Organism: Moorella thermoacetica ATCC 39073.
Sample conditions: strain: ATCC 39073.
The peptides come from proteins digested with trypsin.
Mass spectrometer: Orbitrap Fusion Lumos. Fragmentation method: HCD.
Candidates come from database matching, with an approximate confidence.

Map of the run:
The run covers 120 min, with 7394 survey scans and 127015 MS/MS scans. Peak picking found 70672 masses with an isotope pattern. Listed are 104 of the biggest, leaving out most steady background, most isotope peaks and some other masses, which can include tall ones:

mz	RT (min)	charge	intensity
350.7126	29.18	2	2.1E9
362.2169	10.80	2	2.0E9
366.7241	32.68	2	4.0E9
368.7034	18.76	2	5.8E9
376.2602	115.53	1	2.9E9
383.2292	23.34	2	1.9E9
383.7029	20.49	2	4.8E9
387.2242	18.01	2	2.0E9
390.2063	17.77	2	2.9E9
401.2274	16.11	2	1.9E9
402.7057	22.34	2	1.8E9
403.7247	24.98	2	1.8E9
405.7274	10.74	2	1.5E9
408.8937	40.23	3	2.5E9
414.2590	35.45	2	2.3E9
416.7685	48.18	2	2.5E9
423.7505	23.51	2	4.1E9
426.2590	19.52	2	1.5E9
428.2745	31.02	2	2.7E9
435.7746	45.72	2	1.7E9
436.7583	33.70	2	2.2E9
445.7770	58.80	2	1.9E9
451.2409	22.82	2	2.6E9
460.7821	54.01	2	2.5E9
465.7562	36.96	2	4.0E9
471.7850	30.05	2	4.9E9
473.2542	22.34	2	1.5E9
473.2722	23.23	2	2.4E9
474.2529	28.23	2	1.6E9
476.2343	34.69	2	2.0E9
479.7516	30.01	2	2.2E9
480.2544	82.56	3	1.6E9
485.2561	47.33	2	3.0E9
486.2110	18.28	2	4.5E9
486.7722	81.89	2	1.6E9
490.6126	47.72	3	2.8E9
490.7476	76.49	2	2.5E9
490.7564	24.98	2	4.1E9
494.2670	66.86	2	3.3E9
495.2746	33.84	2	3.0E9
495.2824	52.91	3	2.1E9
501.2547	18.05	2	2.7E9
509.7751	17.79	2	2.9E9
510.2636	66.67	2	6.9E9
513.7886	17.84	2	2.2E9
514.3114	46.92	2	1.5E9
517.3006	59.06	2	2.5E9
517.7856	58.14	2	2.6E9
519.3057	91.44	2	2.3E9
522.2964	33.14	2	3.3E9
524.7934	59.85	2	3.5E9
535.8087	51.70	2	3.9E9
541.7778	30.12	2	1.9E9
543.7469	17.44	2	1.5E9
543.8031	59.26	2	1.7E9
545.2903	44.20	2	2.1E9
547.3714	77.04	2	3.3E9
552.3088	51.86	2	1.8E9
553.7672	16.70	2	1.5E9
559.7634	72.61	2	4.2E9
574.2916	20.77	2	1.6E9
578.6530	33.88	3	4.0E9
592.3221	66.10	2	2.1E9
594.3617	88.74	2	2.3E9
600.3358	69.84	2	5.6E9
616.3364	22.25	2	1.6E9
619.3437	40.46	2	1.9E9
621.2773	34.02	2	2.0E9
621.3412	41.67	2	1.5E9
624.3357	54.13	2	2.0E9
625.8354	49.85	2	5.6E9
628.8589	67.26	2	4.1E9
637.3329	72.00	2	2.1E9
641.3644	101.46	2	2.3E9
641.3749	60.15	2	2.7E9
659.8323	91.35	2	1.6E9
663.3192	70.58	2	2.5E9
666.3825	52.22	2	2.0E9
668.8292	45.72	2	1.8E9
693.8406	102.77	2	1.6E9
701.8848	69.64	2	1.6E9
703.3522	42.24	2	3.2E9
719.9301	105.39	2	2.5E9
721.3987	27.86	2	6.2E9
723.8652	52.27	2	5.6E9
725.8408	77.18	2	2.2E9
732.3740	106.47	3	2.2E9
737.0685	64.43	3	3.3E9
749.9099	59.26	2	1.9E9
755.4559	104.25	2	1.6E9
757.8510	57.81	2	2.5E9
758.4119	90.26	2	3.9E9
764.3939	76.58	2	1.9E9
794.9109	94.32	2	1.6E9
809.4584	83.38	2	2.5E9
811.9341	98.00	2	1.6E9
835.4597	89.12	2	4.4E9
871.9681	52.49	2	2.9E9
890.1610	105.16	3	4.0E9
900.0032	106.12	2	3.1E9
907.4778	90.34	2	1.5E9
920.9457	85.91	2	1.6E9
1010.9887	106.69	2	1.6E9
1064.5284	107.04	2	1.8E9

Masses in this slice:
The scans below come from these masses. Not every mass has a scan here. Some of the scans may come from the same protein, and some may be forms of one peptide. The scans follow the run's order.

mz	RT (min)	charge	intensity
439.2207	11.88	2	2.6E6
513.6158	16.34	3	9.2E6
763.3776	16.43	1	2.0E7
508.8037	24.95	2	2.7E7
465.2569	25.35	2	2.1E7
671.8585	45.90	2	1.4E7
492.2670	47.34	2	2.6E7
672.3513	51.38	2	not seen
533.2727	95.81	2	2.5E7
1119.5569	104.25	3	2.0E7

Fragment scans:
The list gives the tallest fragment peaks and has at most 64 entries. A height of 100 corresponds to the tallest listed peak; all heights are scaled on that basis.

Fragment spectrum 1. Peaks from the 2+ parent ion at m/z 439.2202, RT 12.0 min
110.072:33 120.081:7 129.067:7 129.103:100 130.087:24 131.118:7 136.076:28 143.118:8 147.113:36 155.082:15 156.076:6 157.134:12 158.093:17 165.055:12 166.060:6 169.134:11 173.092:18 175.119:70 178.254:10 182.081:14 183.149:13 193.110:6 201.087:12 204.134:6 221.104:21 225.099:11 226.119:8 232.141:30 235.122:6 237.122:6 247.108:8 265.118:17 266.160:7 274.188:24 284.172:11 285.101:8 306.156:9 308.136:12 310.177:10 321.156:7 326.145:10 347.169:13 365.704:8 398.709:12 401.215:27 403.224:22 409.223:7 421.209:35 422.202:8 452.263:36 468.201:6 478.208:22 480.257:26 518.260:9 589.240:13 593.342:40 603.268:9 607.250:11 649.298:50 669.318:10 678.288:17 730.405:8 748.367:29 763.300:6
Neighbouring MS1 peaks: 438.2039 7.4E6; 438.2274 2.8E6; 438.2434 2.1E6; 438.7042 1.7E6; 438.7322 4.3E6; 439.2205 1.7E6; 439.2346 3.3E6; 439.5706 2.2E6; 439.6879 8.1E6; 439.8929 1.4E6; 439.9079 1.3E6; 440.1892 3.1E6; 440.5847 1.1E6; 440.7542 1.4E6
Rank 1: M(ox)HLAAYR
ID confidence: very high, 99%
Other contenders: -
Protein: Class II aldolase/adducin-like protein (Moth_0704, Q2RKL7)
Assigned peaks:
m/z 175.119: y1
m/z 593.342: y5
m/z 110.072: immonium H
m/z 136.076: immonium Y
m/z 480.257: y4
m/z 221.104: b2-CH4SO
m/z 158.093: y1-NH3
m/z 365.704: y6 2+
m/z 285.101: b2
m/z 730.405: y6
m/z 321.156: y2-NH3
m/z 409.223: y3
Likely co-fragmented peptide: EAAEMDGR (2+, m/z 439.69): b2 201.087, y2 232.141, y3 347.169, y4 478.208, y5 607.250, y6 678.288

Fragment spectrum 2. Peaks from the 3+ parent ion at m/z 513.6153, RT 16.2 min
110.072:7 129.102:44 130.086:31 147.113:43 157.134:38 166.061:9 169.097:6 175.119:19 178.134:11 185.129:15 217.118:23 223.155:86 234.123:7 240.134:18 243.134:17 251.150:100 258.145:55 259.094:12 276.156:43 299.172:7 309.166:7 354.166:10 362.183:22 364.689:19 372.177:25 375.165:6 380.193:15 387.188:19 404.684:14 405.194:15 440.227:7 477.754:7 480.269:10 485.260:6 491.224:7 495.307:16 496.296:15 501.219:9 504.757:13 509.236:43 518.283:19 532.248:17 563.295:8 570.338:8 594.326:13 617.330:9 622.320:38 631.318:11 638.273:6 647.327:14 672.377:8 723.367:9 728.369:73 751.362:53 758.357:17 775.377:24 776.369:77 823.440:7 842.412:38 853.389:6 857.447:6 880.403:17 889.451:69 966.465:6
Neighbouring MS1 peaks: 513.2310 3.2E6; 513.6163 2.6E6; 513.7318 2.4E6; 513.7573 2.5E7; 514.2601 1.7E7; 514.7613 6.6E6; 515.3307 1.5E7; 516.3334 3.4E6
Rank 1: ARPDIQAAVHAHPR
ID confidence: high, 90%
Other contenders: -
Protein: Class II aldolase/adducin-like protein (Moth_0704, Q2RKL7)
Assigned peaks:
m/z 175.119: y1
m/z 480.269: y4
m/z 617.330: y5
m/z 309.166: y5 2+
m/z 823.440: b8
m/z 440.227: b4
m/z 110.072: immonium H
m/z 485.260: y9-NH3 2+
Likely co-fragmented peptide: HLEELEEK (2+, m/z 513.76): y1 147.113, b2 251.150, y2 276.156, b3 380.193, b4 509.236, y4 518.283, b5 622.320, y5 647.327, b6 751.362, y6 776.369, b7 880.403, y7 889.451

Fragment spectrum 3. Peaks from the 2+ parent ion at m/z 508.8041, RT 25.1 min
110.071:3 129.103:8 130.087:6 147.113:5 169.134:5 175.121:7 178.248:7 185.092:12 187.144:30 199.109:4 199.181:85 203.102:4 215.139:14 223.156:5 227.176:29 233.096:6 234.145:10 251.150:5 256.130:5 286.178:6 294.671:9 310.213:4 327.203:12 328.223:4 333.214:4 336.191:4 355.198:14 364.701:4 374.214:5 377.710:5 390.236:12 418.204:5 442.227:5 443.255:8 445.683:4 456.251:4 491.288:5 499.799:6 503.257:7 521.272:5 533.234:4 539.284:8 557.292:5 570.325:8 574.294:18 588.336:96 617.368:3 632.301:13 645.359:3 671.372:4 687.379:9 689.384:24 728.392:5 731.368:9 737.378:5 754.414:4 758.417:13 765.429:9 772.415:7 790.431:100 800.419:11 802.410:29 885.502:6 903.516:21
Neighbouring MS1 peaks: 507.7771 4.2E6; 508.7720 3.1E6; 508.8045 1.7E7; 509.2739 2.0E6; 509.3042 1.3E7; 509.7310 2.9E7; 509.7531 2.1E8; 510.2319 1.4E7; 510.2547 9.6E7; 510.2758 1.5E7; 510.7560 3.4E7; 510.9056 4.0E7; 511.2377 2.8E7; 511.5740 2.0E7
Rank 1: ILTTPTGVSK
ID confidence: very high, 99%
Other contenders: -
Protein: Class II aldolase/adducin-like protein (Moth_0704, Q2RKL7)
Assigned peaks:
m/z 790.431: y8
m/z 588.336: y6
m/z 199.181: a2
m/z 227.176: b2
m/z 689.384: y7
m/z 903.516: y9
m/z 355.198: int PTGV
m/z 185.092: int TT-H2O
m/z 390.236: y4
m/z 234.145: y2
m/z 294.671: y6 2+
m/z 443.255: y9-H2O 2+
m/z 570.325: y6-H2O
m/z 129.103: y1-H2O
m/z 772.415: y8-H2O
m/z 885.502: y9-H2O
m/z 499.799: precursor-H2O 2+
m/z 130.087: y1-NH3
m/z 147.113: y1
m/z 491.288: y5
m/z 442.227: int PTGVS
m/z 256.130: int PTG
m/z 333.214: y3
m/z 328.223: b3
m/z 336.191: y7-H2O 2+
m/z 310.213: b3-H2O
m/z 671.372: y7-H2O
m/z 199.109: int TP
m/z 203.102: int TT
Likely co-fragmented peptide: TLAVVDENR (2+, m/z 508.77): y1 175.121, b2 215.139, b3 286.178, y3 418.204, y4 533.234, y5 632.301, y6 731.368, y7 802.410

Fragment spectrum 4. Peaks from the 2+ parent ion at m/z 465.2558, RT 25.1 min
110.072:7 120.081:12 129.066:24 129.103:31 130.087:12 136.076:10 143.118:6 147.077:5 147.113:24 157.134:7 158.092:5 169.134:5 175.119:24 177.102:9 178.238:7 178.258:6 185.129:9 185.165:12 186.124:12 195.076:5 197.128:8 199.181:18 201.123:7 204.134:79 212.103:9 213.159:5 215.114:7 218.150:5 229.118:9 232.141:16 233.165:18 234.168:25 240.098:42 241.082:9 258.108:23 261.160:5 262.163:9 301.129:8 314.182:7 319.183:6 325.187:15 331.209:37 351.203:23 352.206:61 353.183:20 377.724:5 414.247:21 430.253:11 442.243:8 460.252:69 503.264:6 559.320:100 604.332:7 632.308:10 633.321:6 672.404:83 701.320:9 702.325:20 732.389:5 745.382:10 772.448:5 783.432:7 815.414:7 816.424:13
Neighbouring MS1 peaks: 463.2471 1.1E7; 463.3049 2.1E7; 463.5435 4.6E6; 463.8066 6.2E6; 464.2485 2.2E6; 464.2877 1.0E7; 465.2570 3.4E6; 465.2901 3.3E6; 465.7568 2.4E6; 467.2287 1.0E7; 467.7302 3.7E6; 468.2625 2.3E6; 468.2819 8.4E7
Rank 1: EQIVEVGR
ID confidence: very high, 99%
Other contenders: -
Protein: Class II aldolase/adducin-like protein (Moth_0704, Q2RKL7)
Assigned peaks:
m/z 559.320: y5
m/z 672.404: y6
m/z 460.252: y4
m/z 240.098: b2-H2O
m/z 331.209: y3
m/z 175.119: y1
m/z 258.108: b2
m/z 353.183: b3-H2O
m/z 232.141: y2
m/z 185.165: int IV-CO
m/z 241.082: b2-NH3
m/z 229.118: int VE
m/z 442.243: y4-H2O
m/z 201.123: int VE-CO
m/z 783.432: y7-NH3
m/z 215.114: y2-NH3
m/z 314.182: y3-NH3
m/z 158.092: y1-NH3
m/z 213.159: int IV

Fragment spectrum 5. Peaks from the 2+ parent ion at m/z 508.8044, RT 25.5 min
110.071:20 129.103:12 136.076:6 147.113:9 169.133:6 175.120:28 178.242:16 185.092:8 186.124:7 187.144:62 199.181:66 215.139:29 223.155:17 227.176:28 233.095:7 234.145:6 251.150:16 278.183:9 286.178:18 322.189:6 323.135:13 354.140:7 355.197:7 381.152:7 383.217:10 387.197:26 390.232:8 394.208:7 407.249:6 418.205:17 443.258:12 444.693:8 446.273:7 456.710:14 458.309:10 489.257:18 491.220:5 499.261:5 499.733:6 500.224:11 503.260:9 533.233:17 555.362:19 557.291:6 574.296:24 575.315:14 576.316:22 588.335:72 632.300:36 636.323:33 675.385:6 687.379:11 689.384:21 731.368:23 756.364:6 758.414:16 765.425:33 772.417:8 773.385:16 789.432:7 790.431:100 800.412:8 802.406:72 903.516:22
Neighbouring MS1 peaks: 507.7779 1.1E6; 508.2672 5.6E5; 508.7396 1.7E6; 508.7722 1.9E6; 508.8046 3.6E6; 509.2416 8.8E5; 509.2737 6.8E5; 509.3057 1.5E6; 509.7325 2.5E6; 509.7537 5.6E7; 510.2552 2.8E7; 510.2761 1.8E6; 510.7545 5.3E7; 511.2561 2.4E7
Same precursor as scan 3 and at about the same time. Shared peaks include that scan's b2, y1, y2, y4, y6, y7, y8 and y9.
Rank 1: ILTTPTGVSK
ID confidence: very high, 99%
Other contenders: -
Protein: Class II aldolase/adducin-like protein (Moth_0704, Q2RKL7)
Assigned peaks:
m/z 790.431: y8
m/z 588.335: y6
m/z 199.181: a2
m/z 227.176: b2
m/z 903.516: y9
m/z 689.384: y7
m/z 129.103: y1-H2O
m/z 443.258: y9-H2O 2+
m/z 147.113: y1
m/z 390.232: y4
m/z 772.417: y8-H2O
m/z 355.197: int PTGV
m/z 234.145: y2
Likely co-fragmented peptide: NEHFWQR (2+, m/z 508.74): y1 175.120, b3 381.152, y3 489.257, y4 636.323, y5 773.385

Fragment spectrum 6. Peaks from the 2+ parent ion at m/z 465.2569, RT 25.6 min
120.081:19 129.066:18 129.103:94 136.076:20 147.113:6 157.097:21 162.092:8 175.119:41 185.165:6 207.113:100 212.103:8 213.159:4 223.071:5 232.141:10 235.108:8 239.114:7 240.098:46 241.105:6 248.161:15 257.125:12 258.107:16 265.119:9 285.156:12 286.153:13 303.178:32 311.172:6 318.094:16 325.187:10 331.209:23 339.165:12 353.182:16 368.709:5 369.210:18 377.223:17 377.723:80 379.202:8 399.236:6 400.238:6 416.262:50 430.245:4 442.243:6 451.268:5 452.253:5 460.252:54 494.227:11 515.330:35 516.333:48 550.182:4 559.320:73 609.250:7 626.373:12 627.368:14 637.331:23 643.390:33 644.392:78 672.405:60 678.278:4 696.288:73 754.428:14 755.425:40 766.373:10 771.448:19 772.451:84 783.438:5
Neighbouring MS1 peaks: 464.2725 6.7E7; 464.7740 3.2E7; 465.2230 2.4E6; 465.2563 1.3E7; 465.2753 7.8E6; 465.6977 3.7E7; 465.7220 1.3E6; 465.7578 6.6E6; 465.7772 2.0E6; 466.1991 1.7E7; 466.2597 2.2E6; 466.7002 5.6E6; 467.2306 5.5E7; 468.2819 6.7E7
Same precursor as scan 4 and at about the same time. Recurring here: that scan's b2, y1, y2, y3, y4, y5 and y6.
Rank 1: EQIVEVGR
ID confidence: very high, 99%
Other contenders: -
Protein: Class II aldolase/adducin-like protein (Moth_0704, Q2RKL7)
Assigned peaks:
m/z 559.320: y5
m/z 672.405: y6
m/z 460.252: y4
m/z 240.098: b2-H2O
m/z 175.119: y1
m/z 331.209: y3
m/z 258.107: b2
m/z 353.182: b3-H2O
m/z 232.141: y2
m/z 442.243: y4-H2O
m/z 452.253: b4-H2O
m/z 783.438: y7-NH3
Likely co-fragmented peptide: GVQQVLQR (2+, m/z 464.27): b2 157.097, b3 285.156, y2 303.178, y3 416.262, y4 515.330, y5 643.390, y6 771.448

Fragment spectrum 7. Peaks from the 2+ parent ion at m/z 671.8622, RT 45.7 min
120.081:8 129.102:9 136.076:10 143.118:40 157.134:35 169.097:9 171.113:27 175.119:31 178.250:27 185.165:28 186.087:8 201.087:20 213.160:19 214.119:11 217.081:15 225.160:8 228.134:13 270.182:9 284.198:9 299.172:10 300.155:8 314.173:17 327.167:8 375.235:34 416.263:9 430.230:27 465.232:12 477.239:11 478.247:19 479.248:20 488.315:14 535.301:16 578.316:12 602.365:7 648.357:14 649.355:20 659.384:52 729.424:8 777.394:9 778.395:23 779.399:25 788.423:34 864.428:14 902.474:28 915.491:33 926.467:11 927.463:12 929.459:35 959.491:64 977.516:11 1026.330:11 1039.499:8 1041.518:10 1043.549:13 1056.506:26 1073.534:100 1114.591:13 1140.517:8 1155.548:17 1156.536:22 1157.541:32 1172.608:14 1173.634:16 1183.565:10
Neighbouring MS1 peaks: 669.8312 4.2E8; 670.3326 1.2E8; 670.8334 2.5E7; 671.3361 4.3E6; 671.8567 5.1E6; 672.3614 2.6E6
Rank 1: GLVNGNEGNISIR
ID confidence: high, 90%
Other contenders: -
Protein: Class II aldolase/adducin-like protein (Moth_0704, Q2RKL7)
Assigned peaks:
m/z 1073.534: y10
m/z 959.491: y9
m/z 659.384: y6
m/z 143.118: a2
m/z 375.235: y3
m/z 788.423: y7
m/z 175.119: y1
m/z 902.474: y8
m/z 171.113: b2
m/z 1056.506: y10-NH3
m/z 1172.608: y11
m/z 488.315: y4
m/z 270.182: b3
m/z 602.365: y5
Likely co-fragmented peptide: IVAVEPAASPVLSGGQPGPHK (3+, m/z 671.04): b2 213.160, b3 284.198, y5 535.301, y9 864.428, y10 977.516, y12 1173.634

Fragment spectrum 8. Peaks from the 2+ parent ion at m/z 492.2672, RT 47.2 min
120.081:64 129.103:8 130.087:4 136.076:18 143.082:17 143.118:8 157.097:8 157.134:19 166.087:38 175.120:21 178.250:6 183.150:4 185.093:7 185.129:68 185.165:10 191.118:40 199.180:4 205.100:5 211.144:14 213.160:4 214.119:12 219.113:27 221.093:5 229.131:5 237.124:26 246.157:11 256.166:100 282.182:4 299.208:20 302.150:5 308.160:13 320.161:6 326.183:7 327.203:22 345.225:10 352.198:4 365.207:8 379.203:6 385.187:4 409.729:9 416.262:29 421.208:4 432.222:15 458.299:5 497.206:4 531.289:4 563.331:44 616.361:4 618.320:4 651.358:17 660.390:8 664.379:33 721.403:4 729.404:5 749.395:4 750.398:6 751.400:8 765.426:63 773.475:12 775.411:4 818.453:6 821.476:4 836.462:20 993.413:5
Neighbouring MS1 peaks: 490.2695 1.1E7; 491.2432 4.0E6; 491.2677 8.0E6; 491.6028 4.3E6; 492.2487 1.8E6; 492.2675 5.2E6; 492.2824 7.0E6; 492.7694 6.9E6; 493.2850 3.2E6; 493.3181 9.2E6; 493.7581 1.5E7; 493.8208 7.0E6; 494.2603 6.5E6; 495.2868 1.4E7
Rank 1: FATTFAVAR
ID confidence: high, 90%
Other contenders: -
Protein: Class II aldolase/adducin-like protein (Moth_0704, Q2RKL7)
Assigned peaks:
m/z 120.081: immonium F
m/z 765.426: y7
m/z 563.331: y5
m/z 191.118: a2
m/z 664.379: y6
m/z 416.262: y4
m/z 219.113: b2
m/z 175.120: y1
m/z 836.462: y8
m/z 246.157: y2
m/z 345.225: y3
m/z 409.729: y8-H2O 2+
m/z 320.161: b3
m/z 818.453: y8-H2O
m/z 229.131: y2-NH3
m/z 302.150: b3-H2O
m/z 421.208: b4

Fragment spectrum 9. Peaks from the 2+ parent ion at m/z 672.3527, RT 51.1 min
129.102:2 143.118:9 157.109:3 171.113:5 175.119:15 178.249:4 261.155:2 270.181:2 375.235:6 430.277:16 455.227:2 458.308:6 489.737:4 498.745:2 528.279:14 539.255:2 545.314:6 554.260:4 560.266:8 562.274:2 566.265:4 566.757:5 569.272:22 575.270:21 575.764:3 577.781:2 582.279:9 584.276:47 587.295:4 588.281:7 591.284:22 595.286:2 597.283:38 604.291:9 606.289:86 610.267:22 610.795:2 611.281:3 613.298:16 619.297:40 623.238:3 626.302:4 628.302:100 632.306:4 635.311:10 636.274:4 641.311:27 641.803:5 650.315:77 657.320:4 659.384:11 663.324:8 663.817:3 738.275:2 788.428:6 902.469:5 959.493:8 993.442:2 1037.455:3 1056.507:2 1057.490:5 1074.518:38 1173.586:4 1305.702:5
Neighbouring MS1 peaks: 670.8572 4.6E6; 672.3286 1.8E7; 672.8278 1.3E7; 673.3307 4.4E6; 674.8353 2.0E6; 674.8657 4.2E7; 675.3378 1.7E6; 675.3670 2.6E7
Relative to scan 7, the neutral mass is about 0.98 Da heavier. The peaks in common include scan 7's b2, b3, y1, y3, y6, y7, y8 and y9. Moved by the same mass: that scan's y10 to 1074.518, y11 to 1173.586.
Rank 1: GLVN(deam)GNEGNISIR
ID confidence: very high, 99%
Other contenders: -
Protein: Class II aldolase/adducin-like protein (Moth_0704, Q2RKL7)
Assigned peaks:
m/z 1074.518: y10
m/z 175.119: y1
m/z 659.384: y6
m/z 143.118: a2
m/z 959.493: y9
m/z 375.235: y3
m/z 788.428: y7
m/z 171.113: b2
m/z 902.469: y8
m/z 1057.490: y10-NH3
m/z 1173.586: y11
m/z 587.295: y11 2+
m/z 157.109: y1-H2O
m/z 270.181: b3

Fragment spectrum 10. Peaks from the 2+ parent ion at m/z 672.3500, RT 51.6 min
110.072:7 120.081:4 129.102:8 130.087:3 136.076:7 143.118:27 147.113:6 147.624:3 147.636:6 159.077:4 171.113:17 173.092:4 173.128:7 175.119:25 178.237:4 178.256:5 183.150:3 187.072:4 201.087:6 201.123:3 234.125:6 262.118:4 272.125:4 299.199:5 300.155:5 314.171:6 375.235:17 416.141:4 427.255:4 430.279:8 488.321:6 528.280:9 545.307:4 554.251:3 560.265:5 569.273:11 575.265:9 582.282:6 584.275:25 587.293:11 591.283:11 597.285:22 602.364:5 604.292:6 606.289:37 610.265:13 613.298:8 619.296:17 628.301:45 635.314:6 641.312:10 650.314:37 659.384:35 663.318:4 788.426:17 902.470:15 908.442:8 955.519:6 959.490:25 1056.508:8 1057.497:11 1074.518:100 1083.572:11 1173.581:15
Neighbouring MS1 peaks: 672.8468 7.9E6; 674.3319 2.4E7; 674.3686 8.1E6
Same precursor as scan 9 and at about the same time. Recurring here: that scan's y3, y6, y7, y8, y9, y10, y11 and y11 2+.
Rank 1: GLVN(deam)GNEGNISIR
ID confidence: very high, 99%
Other contenders: -
Protein: Class II aldolase/adducin-like protein (Moth_0704, Q2RKL7)
Assigned peaks:
m/z 1074.518: y10
m/z 659.384: y6
m/z 143.118: a2
m/z 959.490: y9
m/z 175.119: y1
m/z 788.426: y7
m/z 375.235: y3
m/z 171.113: b2
m/z 902.470: y8
m/z 1173.581: y11
m/z 1057.497: y10-NH3
m/z 587.293: y11 2+
m/z 1056.508: b11
m/z 173.128: int IS-CO
m/z 488.321: y4
m/z 602.364: y5
m/z 416.141: int N(deam)GNE
m/z 159.077: int EG-CO
m/z 272.125: int VN(deam)G
m/z 187.072: int EG
m/z 201.123: int IS

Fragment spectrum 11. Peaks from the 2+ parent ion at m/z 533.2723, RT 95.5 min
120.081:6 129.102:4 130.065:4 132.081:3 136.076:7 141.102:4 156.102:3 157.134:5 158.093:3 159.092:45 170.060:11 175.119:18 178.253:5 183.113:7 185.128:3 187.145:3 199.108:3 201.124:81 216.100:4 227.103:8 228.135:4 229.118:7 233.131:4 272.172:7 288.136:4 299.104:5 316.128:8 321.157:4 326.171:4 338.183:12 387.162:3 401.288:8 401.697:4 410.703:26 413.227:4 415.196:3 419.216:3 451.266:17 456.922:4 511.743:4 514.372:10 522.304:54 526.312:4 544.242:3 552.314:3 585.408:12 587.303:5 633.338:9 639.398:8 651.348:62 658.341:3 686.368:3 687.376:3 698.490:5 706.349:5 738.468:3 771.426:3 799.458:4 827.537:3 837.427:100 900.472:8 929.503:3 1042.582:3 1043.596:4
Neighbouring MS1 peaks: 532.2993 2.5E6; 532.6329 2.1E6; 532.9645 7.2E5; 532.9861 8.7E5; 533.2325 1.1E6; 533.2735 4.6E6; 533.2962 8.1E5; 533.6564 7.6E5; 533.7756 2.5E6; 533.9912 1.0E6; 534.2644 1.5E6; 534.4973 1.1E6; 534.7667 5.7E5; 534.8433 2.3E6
Rank 1: DIWEALYR
ID confidence: very high, 99%
Other contenders: -
Protein: Class II aldolase/adducin-like protein (Moth_0704, Q2RKL7)
Assigned peaks:
m/z 837.427: y6
m/z 201.124: a2
m/z 651.348: y5
m/z 522.304: y4
m/z 159.092: immonium W
m/z 410.703: y6-NH3 2+
m/z 175.119: y1
m/z 451.266: y3
m/z 338.183: y2
m/z 633.338: y5-H2O
m/z 316.128: int WE
m/z 229.118: b2
m/z 136.076: immonium Y
m/z 157.134: int AL-CO
m/z 288.136: int WE-CO
m/z 321.157: y2-NH3
m/z 415.196: b3
m/z 419.216: y6 2+
m/z 158.093: y1-NH3
m/z 544.242: b4
m/z 185.128: int AL
Likely co-fragmented peptide: LTDKEALELAIILR (3+, m/z 533.32): y3 401.288, y4 514.372, y5 585.408, b5 587.303, b6 658.341, y6 698.490, b7 771.426, y7 827.537, b8 900.472

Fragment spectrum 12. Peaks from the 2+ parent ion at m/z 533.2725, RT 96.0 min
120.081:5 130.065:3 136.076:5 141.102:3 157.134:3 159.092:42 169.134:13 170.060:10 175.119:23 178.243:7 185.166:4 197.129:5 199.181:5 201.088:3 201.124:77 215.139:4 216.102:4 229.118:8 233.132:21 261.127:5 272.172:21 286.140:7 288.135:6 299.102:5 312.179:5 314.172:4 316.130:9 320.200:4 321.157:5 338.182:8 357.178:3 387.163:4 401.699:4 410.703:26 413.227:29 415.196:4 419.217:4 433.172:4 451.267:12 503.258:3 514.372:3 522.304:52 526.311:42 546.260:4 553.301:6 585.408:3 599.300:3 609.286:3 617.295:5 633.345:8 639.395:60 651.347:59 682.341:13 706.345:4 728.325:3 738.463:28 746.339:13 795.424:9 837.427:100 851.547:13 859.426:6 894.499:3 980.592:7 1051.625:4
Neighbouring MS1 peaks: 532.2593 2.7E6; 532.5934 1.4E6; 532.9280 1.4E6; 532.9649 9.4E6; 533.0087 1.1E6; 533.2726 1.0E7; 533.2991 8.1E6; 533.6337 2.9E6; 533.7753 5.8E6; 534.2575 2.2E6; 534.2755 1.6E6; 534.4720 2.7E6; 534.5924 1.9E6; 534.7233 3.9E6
The same precursor as scan 11. The peaks in common include scan 11's b3, y1, y2, y3, y4, y5, y6 and y6 2+.
Rank 1: DIWEALYR
ID confidence: very high, 99%
Other contenders: -
Protein: Class II aldolase/adducin-like protein (Moth_0704, Q2RKL7)
Assigned peaks:
m/z 837.427: y6
m/z 201.124: a2
m/z 651.347: y5
m/z 522.304: y4
m/z 159.092: immonium W
m/z 410.703: y6-NH3 2+
m/z 175.119: y1
m/z 451.267: y3
m/z 316.130: int WE
m/z 229.118: b2
m/z 338.182: y2
m/z 288.135: int WE-CO
m/z 136.076: immonium Y
m/z 321.157: y2-NH3
m/z 314.172: int EAL
m/z 419.217: y6 2+
m/z 415.196: b3
m/z 201.088: int EA
Likely co-fragmented peptide: M(ox)LGDLAELVLITHR (3+, m/z 532.96): b2 261.127, y2 312.179, y3 413.227, b4 433.172, y4 526.311, b5 546.260, b6 617.295, y5 639.395, y6 738.463, b7 746.339, y7 851.547, b8 859.426, y8 980.592, y9 1051.625

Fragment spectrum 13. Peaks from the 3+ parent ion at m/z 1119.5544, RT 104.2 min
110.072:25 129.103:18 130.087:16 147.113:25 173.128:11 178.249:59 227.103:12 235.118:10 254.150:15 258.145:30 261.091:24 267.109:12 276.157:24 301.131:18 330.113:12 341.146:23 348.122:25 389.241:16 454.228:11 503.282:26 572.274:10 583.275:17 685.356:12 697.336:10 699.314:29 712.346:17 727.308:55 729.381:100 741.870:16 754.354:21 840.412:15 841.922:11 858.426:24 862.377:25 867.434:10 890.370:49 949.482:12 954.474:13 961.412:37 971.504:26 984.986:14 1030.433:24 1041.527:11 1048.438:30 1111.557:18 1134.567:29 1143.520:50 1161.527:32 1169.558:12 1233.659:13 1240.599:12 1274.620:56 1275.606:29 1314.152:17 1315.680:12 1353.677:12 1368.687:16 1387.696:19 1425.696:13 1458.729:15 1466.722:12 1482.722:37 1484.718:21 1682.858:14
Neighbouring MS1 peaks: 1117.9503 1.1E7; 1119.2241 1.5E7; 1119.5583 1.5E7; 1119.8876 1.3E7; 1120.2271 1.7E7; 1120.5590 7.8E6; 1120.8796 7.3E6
Rank 1: MESLEHYASIILASQSLGGPHYLEPENLEK isolated at M+1
ID confidence: very high, 99%
Other contenders: -
Protein: Class II aldolase/adducin-like protein (Moth_0704, Q2RKL7)
Assigned peaks:
m/z 729.381: y6
m/z 1274.620: b11
m/z 727.308: b6
m/z 1143.520: b10-H2O
m/z 890.370: b7
m/z 961.412: b8
m/z 1482.722: y13
m/z 1161.527: b10
m/z 258.145: y2-H2O
m/z 1048.438: b9
m/z 1134.567: y9
m/z 699.314: a6
m/z 503.282: y4
m/z 971.504: y8
m/z 147.113: y1
m/z 862.377: a7
m/z 348.122: b3
m/z 110.072: immonium H
m/z 858.426: y7
m/z 1030.433: b9-H2O
m/z 261.091: b2
m/z 276.157: y2
m/z 341.146: int PEN
m/z 1387.696: b12
m/z 1111.557: b21 2+
m/z 129.103: y1-H2O
m/z 301.131: int HY
m/z 583.275: int PENLE
m/z 1314.152: b24 2+
m/z 712.346: y6-NH3
m/z 1368.687: y11
m/z 389.241: y3
m/z 741.870: y13 2+
m/z 130.087: y1-NH3
m/z 1458.729: b13
m/z 840.412: y7-H2O
m/z 1682.858: y15
m/z 984.986: y18 2+
m/z 1233.659: y23 2+
m/z 954.474: y8-NH3
m/z 1425.696: y12
m/z 1353.677: b25-H2O 2+
m/z 227.103: int EP
m/z 330.113: b3-H2O
m/z 685.356: b12-H2O 2+
m/z 267.109: int EH
m/z 1240.599: b23-H2O 2+
m/z 949.482: y17 2+
m/z 1041.527: y19 2+
m/z 841.922: y15 2+
m/z 454.228: int PENL
m/z 235.118: int PH

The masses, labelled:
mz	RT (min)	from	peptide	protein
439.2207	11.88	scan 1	M(ox)HLAAYR	Class II aldolase/adducin-like protein (Q2RKL7)
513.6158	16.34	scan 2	ARPDIQAAVHAHPR	Class II aldolase/adducin-like protein (Q2RKL7)
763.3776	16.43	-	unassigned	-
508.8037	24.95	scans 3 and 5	ILTTPTGVSK	Class II aldolase/adducin-like protein (Q2RKL7)
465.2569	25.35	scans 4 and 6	EQIVEVGR	Class II aldolase/adducin-like protein (Q2RKL7)
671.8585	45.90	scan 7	GLVNGNEGNISIR	Class II aldolase/adducin-like protein (Q2RKL7)
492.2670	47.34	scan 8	FATTFAVAR	Class II aldolase/adducin-like protein (Q2RKL7)
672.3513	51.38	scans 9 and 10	GLVN(deam)GNEGNISIR	Class II aldolase/adducin-like protein (Q2RKL7)
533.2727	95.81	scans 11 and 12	DIWEALYR	Class II aldolase/adducin-like protein (Q2RKL7)
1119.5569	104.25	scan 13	MESLEHYASIILASQSLGGPHYLEPENLEK isolated at M+1	Class II aldolase/adducin-like protein (Q2RKL7)

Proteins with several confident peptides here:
- Scans 1, 2, 3, 4, 5, 6, 7, 8, 9, 10, 11, 12 and 13: 8 peptides of Class II aldolase/adducin-like protein (Moth_0704, Q2RKL7). These scans cover residues 7-14, 20-32, 38-47, 77-106 and 164-201 of its 207 residues.